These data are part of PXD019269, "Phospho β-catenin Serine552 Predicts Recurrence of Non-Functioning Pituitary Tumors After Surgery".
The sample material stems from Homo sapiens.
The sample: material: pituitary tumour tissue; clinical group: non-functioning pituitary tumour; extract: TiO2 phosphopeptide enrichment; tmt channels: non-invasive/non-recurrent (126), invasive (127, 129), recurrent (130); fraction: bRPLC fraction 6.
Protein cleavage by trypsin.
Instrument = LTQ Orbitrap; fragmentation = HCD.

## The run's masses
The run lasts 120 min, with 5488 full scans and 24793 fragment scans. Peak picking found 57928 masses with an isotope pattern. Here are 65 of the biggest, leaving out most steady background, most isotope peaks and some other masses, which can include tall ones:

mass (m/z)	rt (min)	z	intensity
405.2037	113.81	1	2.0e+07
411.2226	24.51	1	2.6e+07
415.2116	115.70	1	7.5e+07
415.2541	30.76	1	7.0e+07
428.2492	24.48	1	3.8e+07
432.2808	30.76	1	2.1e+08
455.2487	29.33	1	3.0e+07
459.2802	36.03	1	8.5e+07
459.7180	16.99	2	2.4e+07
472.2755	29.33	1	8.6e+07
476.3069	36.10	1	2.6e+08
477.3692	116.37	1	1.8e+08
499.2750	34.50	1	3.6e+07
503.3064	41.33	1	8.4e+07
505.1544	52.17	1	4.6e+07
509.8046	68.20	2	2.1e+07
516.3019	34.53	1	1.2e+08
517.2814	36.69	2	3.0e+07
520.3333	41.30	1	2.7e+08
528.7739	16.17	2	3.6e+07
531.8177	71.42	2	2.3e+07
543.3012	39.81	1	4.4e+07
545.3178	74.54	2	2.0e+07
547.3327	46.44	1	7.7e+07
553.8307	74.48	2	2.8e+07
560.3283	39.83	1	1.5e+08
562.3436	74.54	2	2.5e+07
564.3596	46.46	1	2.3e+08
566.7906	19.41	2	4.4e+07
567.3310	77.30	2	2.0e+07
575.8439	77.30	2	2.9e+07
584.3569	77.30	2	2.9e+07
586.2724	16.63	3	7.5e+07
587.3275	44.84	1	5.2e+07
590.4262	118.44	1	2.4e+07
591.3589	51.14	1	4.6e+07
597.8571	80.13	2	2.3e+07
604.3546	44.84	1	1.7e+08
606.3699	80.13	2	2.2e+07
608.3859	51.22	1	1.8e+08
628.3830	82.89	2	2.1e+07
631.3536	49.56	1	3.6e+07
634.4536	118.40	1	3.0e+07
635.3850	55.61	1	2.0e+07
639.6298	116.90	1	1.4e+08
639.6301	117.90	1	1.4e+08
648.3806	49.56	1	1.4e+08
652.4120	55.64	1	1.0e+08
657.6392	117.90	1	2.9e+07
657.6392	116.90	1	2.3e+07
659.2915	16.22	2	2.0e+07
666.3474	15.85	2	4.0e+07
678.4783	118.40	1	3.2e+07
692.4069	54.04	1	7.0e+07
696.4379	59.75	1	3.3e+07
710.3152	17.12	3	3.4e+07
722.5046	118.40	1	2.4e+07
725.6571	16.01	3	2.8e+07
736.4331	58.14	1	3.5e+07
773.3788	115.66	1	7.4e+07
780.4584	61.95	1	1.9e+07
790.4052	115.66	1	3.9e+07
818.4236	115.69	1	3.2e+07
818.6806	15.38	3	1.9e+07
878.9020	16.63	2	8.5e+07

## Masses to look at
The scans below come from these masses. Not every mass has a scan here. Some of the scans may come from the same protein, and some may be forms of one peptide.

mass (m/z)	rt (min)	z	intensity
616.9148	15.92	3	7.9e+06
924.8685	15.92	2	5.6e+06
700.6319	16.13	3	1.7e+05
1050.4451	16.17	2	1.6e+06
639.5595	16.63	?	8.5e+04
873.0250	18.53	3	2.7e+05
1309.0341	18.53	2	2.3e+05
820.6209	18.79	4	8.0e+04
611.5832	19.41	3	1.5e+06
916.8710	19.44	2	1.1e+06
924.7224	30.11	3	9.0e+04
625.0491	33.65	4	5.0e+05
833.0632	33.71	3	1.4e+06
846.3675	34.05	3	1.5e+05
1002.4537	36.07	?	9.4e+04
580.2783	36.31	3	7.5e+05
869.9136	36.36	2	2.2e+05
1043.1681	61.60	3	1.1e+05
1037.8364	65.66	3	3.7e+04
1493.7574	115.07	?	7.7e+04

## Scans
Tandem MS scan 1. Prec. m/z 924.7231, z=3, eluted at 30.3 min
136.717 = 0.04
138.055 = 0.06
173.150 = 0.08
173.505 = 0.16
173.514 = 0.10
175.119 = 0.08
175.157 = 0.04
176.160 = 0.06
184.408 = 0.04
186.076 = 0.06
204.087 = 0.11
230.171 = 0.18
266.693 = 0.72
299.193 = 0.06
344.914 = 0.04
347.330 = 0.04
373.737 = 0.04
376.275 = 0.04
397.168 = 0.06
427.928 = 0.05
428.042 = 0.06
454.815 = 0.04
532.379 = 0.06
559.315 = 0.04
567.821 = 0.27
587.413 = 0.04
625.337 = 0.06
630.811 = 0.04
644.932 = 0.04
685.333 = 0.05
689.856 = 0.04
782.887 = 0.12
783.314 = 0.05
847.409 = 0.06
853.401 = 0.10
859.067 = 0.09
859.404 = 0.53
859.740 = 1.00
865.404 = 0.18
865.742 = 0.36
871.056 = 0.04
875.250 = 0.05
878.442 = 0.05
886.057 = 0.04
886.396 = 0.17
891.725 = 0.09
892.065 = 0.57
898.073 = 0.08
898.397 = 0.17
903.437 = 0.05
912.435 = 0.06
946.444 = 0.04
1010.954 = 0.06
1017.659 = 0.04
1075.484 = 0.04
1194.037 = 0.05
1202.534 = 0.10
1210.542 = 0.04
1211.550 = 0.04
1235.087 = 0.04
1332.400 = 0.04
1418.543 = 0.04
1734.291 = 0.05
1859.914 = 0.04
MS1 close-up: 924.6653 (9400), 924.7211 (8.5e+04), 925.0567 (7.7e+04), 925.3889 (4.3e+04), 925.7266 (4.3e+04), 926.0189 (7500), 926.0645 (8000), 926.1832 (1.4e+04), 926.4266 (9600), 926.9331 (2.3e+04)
Interpreted peaks:
175.119  y1
532.379  y2
266.693  y2 2+
373.737  y4 2+
567.821  y8 2+
625.337  y9 2+
689.856  y10 2+
782.887  y12 2+
847.409  y13 2+
397.168  b1
783.314  b4
946.444  y15-H3PO4 2+
1010.954  y16-H3PO4 2+
1075.484  y17-H3PO4 2+
685.333  b4-H3PO4
892.065  parent-H3PO4 3+
230.171  intact tag
Call: [TMT6plex]-S[Phospho]QEES[Phospho]EEGEEDATSEVDK[TMT6plex]R (confidence 0.99)
Protein: Secretogranin-1 (CHGB, P05060)

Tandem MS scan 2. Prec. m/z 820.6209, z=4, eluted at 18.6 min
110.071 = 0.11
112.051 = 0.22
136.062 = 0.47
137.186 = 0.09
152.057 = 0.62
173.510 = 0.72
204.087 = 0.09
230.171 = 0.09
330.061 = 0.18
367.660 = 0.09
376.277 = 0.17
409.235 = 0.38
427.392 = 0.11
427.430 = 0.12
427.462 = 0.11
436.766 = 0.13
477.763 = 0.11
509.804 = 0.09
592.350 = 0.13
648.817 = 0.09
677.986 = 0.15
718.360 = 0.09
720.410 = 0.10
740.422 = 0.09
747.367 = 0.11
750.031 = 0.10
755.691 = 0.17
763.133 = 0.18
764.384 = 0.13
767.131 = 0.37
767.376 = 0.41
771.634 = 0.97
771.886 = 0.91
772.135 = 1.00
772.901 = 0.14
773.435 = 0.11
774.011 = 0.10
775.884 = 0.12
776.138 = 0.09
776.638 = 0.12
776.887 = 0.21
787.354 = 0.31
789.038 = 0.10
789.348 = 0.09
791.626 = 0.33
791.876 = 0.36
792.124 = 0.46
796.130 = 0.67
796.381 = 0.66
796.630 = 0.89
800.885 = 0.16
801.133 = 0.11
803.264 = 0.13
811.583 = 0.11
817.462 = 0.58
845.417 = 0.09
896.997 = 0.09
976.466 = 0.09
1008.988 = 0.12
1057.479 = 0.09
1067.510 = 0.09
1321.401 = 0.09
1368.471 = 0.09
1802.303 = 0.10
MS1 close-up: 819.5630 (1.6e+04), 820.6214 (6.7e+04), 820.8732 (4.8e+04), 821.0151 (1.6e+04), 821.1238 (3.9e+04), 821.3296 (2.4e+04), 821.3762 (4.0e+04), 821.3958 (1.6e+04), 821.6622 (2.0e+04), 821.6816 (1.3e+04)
Interpreted peaks:
376.277  y1
592.350  y3
720.410  y4
817.462  y5
409.235  y5 2+
477.763  y6 2+
776.887  y12-H3PO4 2+
436.766  b4-H3PO4 2+
648.817  b7-H2O 2+
845.417  b12-H3PO4 2+
1057.479  b15-H3PO4 2+
796.130  parent-H3PO4 4+
110.071  immonium H
230.171  intact tag
796.381  parent-H3PO4 4+ M+1
796.630  parent-H3PO4 4+ M+2
Call: [TMT6plex]-EK[TMT6plex]SS[Phospho]QESGEETGS[Phospho]QENHPQESK[TMT6plex] (confidence 0.25); else [TMT6plex]-EK[TMT6plex]S[Phospho]SQESGEETGS[Phospho]QENHPQESK[TMT6plex] (confidence 0.20); else [TMT6plex]-EK[TMT6plex]SS[Phospho]QES[Phospho]GEETGSQENHPQESK[TMT6plex] (confidence 0.15); else [TMT6plex]-EK[TMT6plex]SS[Phospho]QESGEET[Phospho]GSQENHPQESK[TMT6plex] (confidence 0.10)
Too few site-determining ions to place the modification firmly.
Protein: Secretogranin-1 (CHGB, P05060), if the peptide is right

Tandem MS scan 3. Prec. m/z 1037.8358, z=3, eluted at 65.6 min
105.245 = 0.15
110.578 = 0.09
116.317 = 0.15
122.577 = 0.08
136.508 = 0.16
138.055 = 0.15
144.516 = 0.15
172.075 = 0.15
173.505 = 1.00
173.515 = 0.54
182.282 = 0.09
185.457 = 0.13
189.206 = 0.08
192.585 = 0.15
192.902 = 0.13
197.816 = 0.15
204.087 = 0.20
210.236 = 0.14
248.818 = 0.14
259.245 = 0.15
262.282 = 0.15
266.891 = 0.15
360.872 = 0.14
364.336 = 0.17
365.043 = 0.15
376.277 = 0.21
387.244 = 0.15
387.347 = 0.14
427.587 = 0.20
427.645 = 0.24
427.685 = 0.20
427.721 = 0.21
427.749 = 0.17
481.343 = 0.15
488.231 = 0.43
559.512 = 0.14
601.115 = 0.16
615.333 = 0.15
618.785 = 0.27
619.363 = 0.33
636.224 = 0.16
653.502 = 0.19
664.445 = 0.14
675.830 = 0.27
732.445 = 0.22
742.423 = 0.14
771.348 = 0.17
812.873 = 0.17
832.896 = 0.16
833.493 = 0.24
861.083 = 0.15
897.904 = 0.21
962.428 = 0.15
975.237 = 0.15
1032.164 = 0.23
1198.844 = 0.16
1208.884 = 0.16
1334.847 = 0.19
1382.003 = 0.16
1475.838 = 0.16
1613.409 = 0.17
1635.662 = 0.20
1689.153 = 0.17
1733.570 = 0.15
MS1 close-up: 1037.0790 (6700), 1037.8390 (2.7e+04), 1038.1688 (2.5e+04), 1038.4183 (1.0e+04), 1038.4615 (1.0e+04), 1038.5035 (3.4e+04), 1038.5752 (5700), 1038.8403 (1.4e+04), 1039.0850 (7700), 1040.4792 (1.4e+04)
Interpreted peaks:
376.277  y1
619.363  y3
732.445  y4
833.493  y5
615.333  b3
488.231  b6 2+
618.785  b8 2+
1032.164  parent-NH3 3+
Call: [TMT6plex]-RDNMNDNFLEGEEENELTLNEK[TMT6plex] (confidence 0.90)
Protein: Secretogranin-1 (CHGB, P05060)

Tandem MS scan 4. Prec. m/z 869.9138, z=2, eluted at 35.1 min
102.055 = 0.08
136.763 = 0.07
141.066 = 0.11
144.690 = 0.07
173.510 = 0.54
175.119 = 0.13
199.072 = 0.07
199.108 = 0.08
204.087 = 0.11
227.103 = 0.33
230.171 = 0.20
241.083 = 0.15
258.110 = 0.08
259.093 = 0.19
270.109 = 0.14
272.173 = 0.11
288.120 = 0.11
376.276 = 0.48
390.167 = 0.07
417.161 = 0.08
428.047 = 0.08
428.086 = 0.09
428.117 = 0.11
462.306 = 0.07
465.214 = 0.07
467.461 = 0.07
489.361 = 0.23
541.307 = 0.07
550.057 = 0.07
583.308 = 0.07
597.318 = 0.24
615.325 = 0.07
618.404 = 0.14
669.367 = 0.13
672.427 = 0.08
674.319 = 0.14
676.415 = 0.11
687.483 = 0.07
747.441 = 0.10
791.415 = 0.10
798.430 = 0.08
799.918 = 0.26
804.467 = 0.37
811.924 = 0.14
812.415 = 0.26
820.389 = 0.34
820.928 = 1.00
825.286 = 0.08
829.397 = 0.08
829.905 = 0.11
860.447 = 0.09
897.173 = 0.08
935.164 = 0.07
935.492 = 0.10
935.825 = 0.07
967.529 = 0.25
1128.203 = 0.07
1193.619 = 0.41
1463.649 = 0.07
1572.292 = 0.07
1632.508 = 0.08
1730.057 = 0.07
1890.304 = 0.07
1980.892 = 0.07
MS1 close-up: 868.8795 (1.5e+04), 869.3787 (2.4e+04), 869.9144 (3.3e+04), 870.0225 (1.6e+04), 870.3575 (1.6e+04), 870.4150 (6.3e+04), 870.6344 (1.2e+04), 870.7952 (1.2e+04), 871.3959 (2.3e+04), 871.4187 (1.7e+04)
Interpreted peaks:
376.276  y1
489.361  y2
618.404  y3
747.441  y4
804.467  y5
967.529  y6
1193.619  y8
597.318  y8 2+
288.120  b3
417.161  b4
141.066  b2-H2O
270.109  b3-H2O
390.167  int(PEY)
102.055  immonium E
230.171  intact tag
Call: ASEEEPEYGEEIK[TMT6plex] (confidence 0.99)
Protein: Secretogranin-1 (CHGB, P05060)

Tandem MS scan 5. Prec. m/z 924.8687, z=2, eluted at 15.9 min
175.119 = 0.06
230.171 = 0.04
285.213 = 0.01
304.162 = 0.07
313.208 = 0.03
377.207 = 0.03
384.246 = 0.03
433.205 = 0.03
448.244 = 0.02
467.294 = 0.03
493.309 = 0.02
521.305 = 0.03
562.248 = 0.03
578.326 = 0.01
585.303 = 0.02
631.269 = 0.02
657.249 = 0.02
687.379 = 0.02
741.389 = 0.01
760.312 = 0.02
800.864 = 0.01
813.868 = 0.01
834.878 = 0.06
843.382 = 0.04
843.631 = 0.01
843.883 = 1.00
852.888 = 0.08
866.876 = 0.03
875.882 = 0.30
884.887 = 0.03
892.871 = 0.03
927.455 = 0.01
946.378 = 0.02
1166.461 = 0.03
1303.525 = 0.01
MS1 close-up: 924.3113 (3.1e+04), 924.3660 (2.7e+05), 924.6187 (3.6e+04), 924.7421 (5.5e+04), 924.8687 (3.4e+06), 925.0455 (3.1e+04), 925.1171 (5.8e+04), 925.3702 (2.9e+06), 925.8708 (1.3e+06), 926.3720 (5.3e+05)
Interpreted peaks:
175.119  y1
304.162  y2
433.205  y3
562.248  y4
377.207  b1
448.244  b2
585.303  b3
631.269  y5-H3PO4
760.312  y6-H3PO4
946.378  y8-H3PO4
1166.461  y10-H3PO4
1303.525  y11-H3PO4
384.246  b2-CH4SO
521.305  b3-CH4SO
578.326  b4-CH4SO
741.389  b5-CH4SO
927.455  b7-CH4SO
875.882  parent-H3PO4 2+
892.871  parent-CH4SO 2+
230.171  intact tag
Call: [TMT6plex]-M[Oxidation]AHGYGEES[Phospho]EEER (confidence 0.99)
Protein: Secretogranin-1 (CHGB, P05060)

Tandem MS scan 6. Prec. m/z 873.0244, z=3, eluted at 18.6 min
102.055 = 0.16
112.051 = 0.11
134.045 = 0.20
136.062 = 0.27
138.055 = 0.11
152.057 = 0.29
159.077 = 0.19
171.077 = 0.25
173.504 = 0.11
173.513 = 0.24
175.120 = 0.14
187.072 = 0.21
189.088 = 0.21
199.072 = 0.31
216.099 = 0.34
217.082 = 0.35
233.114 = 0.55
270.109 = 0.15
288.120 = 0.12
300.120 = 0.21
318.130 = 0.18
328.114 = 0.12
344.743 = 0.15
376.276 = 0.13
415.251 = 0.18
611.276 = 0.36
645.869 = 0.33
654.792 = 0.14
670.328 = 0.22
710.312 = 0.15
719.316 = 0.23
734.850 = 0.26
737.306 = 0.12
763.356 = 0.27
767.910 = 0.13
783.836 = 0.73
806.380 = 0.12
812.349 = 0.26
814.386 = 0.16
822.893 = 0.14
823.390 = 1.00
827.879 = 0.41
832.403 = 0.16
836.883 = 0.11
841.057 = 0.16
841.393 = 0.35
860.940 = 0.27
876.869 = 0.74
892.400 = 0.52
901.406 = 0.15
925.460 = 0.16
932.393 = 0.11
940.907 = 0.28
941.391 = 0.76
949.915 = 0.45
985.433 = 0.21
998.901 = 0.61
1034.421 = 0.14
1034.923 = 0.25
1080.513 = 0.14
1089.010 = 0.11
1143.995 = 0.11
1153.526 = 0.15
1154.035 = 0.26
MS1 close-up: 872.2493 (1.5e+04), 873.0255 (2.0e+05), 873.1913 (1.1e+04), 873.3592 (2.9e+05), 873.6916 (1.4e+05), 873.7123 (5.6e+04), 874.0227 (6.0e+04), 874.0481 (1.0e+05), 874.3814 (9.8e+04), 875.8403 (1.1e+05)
Interpreted peaks:
134.045  y1
233.114  y2
415.251  b2
611.276  b8 2+
654.792  b9 2+
719.316  b10 2+
783.836  b11 2+
812.349  b12 2+
876.869  b13 2+
941.391  b14 2+
998.901  b15 2+
1034.421  b16 2+
670.328  b10-H3PO4 2+
710.312  b10-H2O 2+
734.850  b11-H3PO4 2+
763.356  b12-H3PO4 2+
827.879  b13-H3PO4 2+
892.400  b14-H3PO4 2+
932.393  b14-H2O 2+
949.915  b15-H3PO4 2+
985.433  b16-H3PO4 2+
1143.995  b19-H3PO4 2+
159.077  int(EG-CO)
171.077  int(TS-H2O)
187.072  int(EG)
189.088  int(TS)
199.072  int(ES-H2O)
217.082  int(ES)
270.109  int(DAT-H2O)
288.120  int(DAT)
300.120  int(TSE-H2O)
318.130  int(TSE)
102.055  immonium E
1034.923  b16 2+ M+1
Call: [TMT6plex]-GQPRS[Phospho]QEESEEGEEDATSEVD (confidence 0.85); else [TMT6plex]-GQPRSQEES[Phospho]EEGEEDATSEVD (confidence 0.15)
Too few site-determining ions to place the modification firmly.
Protein: Secretogranin-1 (CHGB, P05060)

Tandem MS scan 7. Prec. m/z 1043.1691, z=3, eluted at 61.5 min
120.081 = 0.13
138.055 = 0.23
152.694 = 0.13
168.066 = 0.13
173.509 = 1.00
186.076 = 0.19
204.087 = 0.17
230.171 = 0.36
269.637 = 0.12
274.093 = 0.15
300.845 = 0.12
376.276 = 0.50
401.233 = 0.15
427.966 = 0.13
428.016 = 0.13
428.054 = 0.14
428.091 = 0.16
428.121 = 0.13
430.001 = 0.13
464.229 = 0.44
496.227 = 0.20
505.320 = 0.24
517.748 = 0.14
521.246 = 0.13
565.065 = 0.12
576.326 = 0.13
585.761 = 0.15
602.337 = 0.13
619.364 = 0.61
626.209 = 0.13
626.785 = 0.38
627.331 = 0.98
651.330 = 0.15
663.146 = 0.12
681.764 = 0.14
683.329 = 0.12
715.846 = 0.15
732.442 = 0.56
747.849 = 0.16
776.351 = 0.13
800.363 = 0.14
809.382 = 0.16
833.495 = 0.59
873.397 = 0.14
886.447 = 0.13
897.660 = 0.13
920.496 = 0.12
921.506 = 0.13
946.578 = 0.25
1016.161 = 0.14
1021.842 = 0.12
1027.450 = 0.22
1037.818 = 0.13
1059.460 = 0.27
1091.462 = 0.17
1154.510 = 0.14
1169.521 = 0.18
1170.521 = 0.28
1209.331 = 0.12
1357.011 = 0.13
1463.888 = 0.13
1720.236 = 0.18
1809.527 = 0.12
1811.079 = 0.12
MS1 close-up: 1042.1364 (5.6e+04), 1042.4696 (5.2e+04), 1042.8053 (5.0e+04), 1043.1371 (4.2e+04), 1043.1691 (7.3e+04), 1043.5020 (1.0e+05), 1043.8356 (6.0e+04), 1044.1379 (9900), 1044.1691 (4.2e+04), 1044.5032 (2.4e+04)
Against scan 3, this peptide measures about 16.00 Da heavier. Shared peaks include scan 3's y1, y3, y4 and y5. Shifted by that mass, divided by the ion's charge: scan 3's b6 2+ to 496.227, b8 2+ to 626.785.
Interpreted peaks:
376.276  y1
505.320  y2
619.364  y3
732.442  y4
833.495  y5
946.578  y6
496.227  b6 2+
626.785  b8 2+
683.329  b9 2+
747.849  b10 2+
776.351  b11 2+
1091.462  b16 2+
602.337  y3-NH3
1021.842  parent-CH4SO 3+
120.081  immonium F
230.171  intact tag
Call: [TMT6plex]-RDNM[Oxidation]NDNFLEGEEENELTLNEK[TMT6plex] (confidence 0.99)
Protein: Secretogranin-1 (CHGB, P05060)

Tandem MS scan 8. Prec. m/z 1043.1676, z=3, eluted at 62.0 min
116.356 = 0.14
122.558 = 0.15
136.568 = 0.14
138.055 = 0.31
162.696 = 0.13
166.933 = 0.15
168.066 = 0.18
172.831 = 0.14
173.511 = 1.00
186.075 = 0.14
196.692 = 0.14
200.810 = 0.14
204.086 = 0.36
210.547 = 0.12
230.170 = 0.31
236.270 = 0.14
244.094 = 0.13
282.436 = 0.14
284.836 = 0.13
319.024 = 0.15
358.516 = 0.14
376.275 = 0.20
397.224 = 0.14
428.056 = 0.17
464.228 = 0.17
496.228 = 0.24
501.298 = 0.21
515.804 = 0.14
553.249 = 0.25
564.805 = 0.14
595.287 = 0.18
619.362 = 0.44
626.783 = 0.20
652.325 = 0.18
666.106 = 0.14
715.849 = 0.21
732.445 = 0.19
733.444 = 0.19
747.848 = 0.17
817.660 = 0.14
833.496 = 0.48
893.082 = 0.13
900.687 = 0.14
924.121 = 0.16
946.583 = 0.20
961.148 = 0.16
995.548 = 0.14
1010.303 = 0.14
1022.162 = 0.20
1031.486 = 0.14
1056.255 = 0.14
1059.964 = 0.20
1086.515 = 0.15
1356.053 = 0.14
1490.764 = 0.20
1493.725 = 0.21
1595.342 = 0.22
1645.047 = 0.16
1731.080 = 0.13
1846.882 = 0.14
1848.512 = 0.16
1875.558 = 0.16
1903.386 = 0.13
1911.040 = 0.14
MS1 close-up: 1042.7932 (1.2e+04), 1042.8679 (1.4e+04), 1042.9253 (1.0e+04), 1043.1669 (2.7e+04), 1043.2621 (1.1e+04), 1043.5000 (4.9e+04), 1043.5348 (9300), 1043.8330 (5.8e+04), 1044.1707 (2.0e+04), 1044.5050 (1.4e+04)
The same precursor as scan 7. Recurring here: scan 7's b6 2+, b8 2+, b10 2+, y1, y3, y4, y5 and y6.
Interpreted peaks:
376.275  y1
619.362  y3
732.445  y4
833.496  y5
946.583  y6
501.298  b2
496.228  b6 2+
553.249  b7 2+
626.783  b8 2+
747.848  b10 2+
230.170  intact tag
Call: [TMT6plex]-RDNM[Oxidation]NDNFLEGEEENELTLNEK[TMT6plex] (confidence 0.90)
Protein: Secretogranin-1 (CHGB, P05060)

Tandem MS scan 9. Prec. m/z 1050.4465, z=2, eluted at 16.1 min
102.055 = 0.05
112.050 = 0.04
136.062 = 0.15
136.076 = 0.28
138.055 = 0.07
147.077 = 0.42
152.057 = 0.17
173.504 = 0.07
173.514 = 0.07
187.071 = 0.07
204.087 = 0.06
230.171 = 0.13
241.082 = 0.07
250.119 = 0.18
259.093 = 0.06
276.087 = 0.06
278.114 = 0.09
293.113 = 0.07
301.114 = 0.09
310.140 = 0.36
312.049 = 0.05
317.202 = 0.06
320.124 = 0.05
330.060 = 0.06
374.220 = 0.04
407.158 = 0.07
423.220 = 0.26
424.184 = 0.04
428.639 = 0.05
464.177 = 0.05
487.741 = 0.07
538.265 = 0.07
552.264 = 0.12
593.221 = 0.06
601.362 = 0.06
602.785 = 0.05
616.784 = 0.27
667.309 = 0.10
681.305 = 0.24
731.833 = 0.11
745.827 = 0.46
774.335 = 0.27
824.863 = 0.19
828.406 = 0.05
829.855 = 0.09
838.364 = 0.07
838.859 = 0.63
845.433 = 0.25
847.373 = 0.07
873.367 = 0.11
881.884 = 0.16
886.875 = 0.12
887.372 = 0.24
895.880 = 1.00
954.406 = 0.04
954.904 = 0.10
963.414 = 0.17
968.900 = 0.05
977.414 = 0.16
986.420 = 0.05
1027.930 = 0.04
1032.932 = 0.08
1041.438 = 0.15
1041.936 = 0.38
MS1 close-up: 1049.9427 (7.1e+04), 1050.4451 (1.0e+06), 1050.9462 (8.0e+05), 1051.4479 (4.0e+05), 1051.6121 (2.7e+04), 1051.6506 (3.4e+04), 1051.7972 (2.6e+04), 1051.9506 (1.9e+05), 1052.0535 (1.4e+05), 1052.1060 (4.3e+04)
Interpreted peaks:
147.077  y1
310.140  y2
424.184  y3
317.202  b1
601.362  b3
845.433  b5
552.264  b7 2+
616.784  b8 2+
681.305  b9 2+
745.827  b10 2+
774.335  b11 2+
838.859  b12 2+
895.880  b13 2+
977.414  b14 2+
293.113  y2-NH3
407.158  y3-NH3
593.221  y5-NH3
828.406  b5-NH3
829.855  b12-H2O 2+
886.875  b13-H2O 2+
887.372  b13-NH3 2+
968.900  b14-NH3 2+
1041.438  parent-H2O 2+
1041.936  parent-NH3 2+
187.071  int(EG)
241.082  int(EE-H2O)
250.119  int(NY-CO)
259.093  int(EE)
278.114  int(NY)
301.114  int(GEN)
464.177  int(GENY)
102.055  immonium E
136.076  immonium Y
230.171  intact tag
Call: [TMT6plex]-SQREDEEEEEGENYQ (confidence 0.99)
Protein: Secretogranin-1 (CHGB, P05060)

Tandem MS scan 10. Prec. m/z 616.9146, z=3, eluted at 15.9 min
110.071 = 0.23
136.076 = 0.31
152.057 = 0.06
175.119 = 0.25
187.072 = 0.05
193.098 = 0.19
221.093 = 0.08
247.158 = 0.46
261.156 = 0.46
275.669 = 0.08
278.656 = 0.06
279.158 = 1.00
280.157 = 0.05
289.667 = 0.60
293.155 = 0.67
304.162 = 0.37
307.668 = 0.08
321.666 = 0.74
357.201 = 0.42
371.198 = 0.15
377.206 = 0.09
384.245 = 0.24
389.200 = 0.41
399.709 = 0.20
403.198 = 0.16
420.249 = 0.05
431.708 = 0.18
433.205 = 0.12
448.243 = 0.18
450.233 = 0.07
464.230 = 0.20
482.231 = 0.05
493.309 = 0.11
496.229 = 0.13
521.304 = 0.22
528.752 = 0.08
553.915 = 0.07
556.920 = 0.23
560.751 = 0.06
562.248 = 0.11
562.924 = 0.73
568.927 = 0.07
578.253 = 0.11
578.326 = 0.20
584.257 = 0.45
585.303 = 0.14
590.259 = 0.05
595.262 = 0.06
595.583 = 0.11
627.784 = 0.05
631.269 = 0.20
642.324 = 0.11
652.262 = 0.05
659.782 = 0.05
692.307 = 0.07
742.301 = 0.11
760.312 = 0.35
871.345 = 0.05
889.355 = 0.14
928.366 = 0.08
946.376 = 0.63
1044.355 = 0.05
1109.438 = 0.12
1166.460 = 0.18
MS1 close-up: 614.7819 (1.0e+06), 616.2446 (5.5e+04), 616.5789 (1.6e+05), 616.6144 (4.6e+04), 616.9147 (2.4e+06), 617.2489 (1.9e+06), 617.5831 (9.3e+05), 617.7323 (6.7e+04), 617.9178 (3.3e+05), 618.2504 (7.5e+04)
Same neutral mass as scan 5, at another charge and at about the same time. The peaks in common include that scan's b1, b2, b3, y1, y2, y3 and y4.
Interpreted peaks:
175.119  y1
304.162  y2
433.205  y3
562.248  y4
1044.355  y8
377.206  b1
448.243  b2
585.303  b3
293.155  b3 2+
642.324  b4
321.666  b4 2+
403.198  b5 2+
431.708  b6 2+
496.229  b7 2+
560.751  b8 2+
631.269  y5-H3PO4
760.312  y6-H3PO4
889.355  y7-H3PO4
946.376  y8-H3PO4
1109.438  y9-H3PO4
1166.460  y10-H3PO4
652.262  y11-H3PO4 2+
384.245  b2-CH4SO
521.304  b3-CH4SO
578.326  b4-CH4SO
595.262  b9-H3PO4 2+
659.782  b10-H3PO4 2+
420.249  a2
584.257  parent-H3PO4 3+
595.583  parent-CH4SO 3+
187.072  int(GE)
193.098  int(GY-CO)
221.093  int(GY)
110.071  immonium H
136.076  immonium Y
Call: [TMT6plex]-M[Oxidation]AHGYGEES[Phospho]EEER (confidence 0.99)
Protein: Secretogranin-1 (CHGB, P05060)

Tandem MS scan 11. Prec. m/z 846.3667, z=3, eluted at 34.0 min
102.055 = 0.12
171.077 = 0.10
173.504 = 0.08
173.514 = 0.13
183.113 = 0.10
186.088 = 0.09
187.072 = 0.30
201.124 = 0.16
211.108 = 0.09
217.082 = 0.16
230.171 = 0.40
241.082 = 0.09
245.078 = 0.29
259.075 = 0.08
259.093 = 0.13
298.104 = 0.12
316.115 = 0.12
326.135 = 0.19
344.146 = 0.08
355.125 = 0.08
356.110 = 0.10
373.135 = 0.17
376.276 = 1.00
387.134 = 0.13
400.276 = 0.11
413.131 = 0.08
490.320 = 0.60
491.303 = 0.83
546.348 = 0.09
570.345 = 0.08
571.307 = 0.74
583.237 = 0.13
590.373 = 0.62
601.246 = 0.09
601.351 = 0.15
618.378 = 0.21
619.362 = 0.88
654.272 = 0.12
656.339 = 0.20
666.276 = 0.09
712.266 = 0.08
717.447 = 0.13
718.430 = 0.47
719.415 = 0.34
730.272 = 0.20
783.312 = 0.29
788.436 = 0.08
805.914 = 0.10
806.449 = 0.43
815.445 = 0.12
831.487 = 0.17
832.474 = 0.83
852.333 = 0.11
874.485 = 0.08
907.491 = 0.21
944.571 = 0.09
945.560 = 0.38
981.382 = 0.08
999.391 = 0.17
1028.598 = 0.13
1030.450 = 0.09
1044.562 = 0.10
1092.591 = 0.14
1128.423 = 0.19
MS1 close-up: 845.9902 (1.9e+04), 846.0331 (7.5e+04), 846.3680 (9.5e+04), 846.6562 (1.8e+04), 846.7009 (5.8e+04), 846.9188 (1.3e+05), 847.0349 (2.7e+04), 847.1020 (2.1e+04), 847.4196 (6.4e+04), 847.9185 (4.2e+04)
Interpreted peaks:
376.276  y1
491.303  y2
590.373  y3
719.415  y4
806.449  y5
907.491  y6
654.272  b3
783.312  b4
999.391  b6
1128.423  b7
788.436  y5-H2O
852.333  b5-H2O
981.382  b6-H2O
1030.450  b7-H3PO4
298.104  int(EEG-H2O)
316.115  int(EEG)
326.135  int(EVD-H2O)
344.146  int(EVD)
102.055  immonium E
230.171  intact tag
Call: [TMT6plex]-S[Phospho]QEESEEGEEDATSEVDK[TMT6plex] with an M+1 precursor (confidence 0.99)
Protein: Secretogranin-1 (CHGB, P05060)

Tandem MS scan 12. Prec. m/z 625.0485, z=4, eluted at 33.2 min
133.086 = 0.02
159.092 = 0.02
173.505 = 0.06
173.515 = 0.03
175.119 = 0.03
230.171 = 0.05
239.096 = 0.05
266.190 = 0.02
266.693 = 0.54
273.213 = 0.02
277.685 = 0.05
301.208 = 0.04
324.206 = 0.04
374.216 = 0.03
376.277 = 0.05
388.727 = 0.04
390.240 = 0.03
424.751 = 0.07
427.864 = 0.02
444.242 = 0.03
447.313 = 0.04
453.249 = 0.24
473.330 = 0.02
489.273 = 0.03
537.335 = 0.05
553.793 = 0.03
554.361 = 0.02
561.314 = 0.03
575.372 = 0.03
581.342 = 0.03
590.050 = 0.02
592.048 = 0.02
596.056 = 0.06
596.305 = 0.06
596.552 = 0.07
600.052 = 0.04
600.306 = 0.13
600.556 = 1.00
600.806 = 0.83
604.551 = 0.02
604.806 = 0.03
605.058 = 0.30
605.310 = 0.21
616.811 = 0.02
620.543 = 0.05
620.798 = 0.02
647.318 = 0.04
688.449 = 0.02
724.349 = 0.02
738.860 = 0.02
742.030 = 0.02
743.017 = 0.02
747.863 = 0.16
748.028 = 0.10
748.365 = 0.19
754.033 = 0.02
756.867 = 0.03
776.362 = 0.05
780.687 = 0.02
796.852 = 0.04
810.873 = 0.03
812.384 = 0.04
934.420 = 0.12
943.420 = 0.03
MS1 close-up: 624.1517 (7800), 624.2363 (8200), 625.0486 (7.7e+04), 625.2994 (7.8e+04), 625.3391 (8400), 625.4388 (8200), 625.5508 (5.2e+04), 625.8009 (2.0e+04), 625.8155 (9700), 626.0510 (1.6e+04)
Interpreted peaks:
175.119  y1
266.693  y2 2+
324.206  y3 2+
388.727  y4 2+
453.249  y5 2+
647.318  y8 2+
776.362  y10 2+
301.208  b1
554.361  b3
277.685  b3 2+
390.240  b5 2+
796.852  b11 2+
444.242  y5-H2O 2+
810.873  y11-H3PO4 2+
537.335  b3-NH3
424.751  b6-H3PO4 2+
489.273  b7-H3PO4 2+
553.793  b8-H3PO4 2+
747.863  b11-H3PO4 2+
812.384  b12-H3PO4 2+
934.420  b14-H3PO4 2+
273.213  a1
600.556  parent-H3PO4 4+
620.543  parent-H2O 4+
620.798  parent-NH3 4+
159.092  immonium W
230.171  intact tag
600.806  parent-H3PO4 4+ M+1
748.365  b11-H3PO4 2+ M+1
Call: [TMT6plex]-APRPQS[Phospho]EESWDEEDK[TMT6plex]R (confidence 0.99)
Protein: Secretogranin-1 (CHGB, P05060)

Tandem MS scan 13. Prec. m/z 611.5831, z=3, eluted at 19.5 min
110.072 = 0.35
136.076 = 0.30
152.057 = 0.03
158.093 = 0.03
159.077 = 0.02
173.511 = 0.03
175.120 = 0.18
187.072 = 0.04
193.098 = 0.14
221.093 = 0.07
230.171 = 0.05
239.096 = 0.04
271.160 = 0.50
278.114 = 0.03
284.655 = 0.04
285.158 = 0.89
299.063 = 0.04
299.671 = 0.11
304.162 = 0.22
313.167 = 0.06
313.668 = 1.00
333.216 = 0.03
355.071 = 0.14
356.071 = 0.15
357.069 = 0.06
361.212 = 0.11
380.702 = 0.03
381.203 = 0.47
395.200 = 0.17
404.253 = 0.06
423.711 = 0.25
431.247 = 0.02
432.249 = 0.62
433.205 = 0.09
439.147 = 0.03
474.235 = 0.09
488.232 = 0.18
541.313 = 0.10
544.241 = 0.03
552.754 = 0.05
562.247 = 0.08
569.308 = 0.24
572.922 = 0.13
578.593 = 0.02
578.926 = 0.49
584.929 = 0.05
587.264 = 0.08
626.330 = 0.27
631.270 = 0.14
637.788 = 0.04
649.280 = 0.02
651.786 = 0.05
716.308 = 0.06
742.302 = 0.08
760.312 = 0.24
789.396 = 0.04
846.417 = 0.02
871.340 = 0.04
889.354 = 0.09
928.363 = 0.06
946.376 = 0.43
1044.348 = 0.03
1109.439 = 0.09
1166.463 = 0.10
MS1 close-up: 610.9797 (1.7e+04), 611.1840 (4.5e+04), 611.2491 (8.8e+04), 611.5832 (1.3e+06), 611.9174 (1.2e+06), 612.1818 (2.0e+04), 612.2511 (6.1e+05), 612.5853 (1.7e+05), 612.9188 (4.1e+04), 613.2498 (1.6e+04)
Against scan 10, this peptide measures about 15.99 Da lighter. Shared peaks include scan 10's y1, y2, y3, y4 and y8. Shifted by that mass, divided by the ion's charge: scan 10's b1 to 361.212, b2 to 432.249, b3 to 569.308, b3 2+ to 285.158, b4 to 626.330.
Interpreted peaks:
175.120  y1
304.162  y2
433.205  y3
562.247  y4
1044.348  y8
361.212  b1
432.249  b2
569.308  b3
285.158  b3 2+
626.330  b4
313.668  b4 2+
789.396  b5
395.200  b5 2+
846.417  b6
423.711  b6 2+
488.232  b7 2+
552.754  b8 2+
158.093  y1-NH3
544.241  y4-H2O
631.270  y5-H3PO4
760.312  y6-H3PO4
889.354  y7-H3PO4
946.376  y8-H3PO4
1109.439  y9-H3PO4
1166.463  y10-H3PO4
587.264  b9-H3PO4 2+
651.786  b10-H3PO4 2+
716.308  b11-H3PO4 2+
333.216  a1
404.253  a2
541.313  a3
578.926  parent-H3PO4 3+
159.077  int(GE-CO)
187.072  int(GE)
193.098  int(GY-CO)
221.093  int(GY)
278.114  int(GYG)
110.072  immonium H
136.076  immonium Y
230.171  intact tag
Call: [TMT6plex]-MAHGYGEES[Phospho]EEER (confidence 0.99)
Protein: Secretogranin-1 (CHGB, P05060)

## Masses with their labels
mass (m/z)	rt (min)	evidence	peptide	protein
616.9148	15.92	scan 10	[TMT6plex]-M[Oxidation]AHGYGEES[Phospho]EEER	CHGB
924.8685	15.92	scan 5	[TMT6plex]-M[Oxidation]AHGYGEES[Phospho]EEER	CHGB
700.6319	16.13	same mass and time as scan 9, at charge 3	[TMT6plex]-SQREDEEEEEGENYQ	CHGB
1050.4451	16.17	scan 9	[TMT6plex]-SQREDEEEEEGENYQ	CHGB
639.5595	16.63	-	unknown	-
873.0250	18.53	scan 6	[TMT6plex]-GQPRS[Phospho]QEESEEGEEDATSEVD (site uncertain)	CHGB
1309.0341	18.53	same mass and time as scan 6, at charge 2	[TMT6plex]-GQPRS[Phospho]QEESEEGEEDATSEVD (site uncertain)	CHGB
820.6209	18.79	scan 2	[TMT6plex]-EK[TMT6plex]SS[Phospho]QESGEETGS[Phospho]QENHPQESK[TMT6plex] (only a guess)	CHGB, if the peptide is right
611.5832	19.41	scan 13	[TMT6plex]-MAHGYGEES[Phospho]EEER	CHGB
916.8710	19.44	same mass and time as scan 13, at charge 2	[TMT6plex]-MAHGYGEES[Phospho]EEER	CHGB
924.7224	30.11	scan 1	[TMT6plex]-S[Phospho]QEES[Phospho]EEGEEDATSEVDK[TMT6plex]R	CHGB
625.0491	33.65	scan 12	[TMT6plex]-APRPQS[Phospho]EESWDEEDK[TMT6plex]R	CHGB
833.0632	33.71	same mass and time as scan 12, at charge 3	[TMT6plex]-APRPQS[Phospho]EESWDEEDK[TMT6plex]R	CHGB
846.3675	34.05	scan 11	[TMT6plex]-S[Phospho]QEESEEGEEDATSEVDK[TMT6plex] with an M+1 precursor	CHGB
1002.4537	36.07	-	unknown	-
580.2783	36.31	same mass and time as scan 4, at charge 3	ASEEEPEYGEEIK[TMT6plex]	CHGB
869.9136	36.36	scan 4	ASEEEPEYGEEIK[TMT6plex]	CHGB
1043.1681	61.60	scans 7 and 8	[TMT6plex]-RDNM[Oxidation]NDNFLEGEEENELTLNEK[TMT6plex]	CHGB
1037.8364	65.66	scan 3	[TMT6plex]-RDNMNDNFLEGEEENELTLNEK[TMT6plex]	CHGB
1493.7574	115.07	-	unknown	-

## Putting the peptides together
- Scans 1, 3, 4, 5, 6, 7, 8, 9, 10, 11, 12 and 13: 8 peptides of Secretogranin-1 (CHGB, P05060). These scans cover residues 160-174, 255-277, 334-346, 372-387, 397-409 and 539-560 of its 677 residues. Scan 2 may belong here too.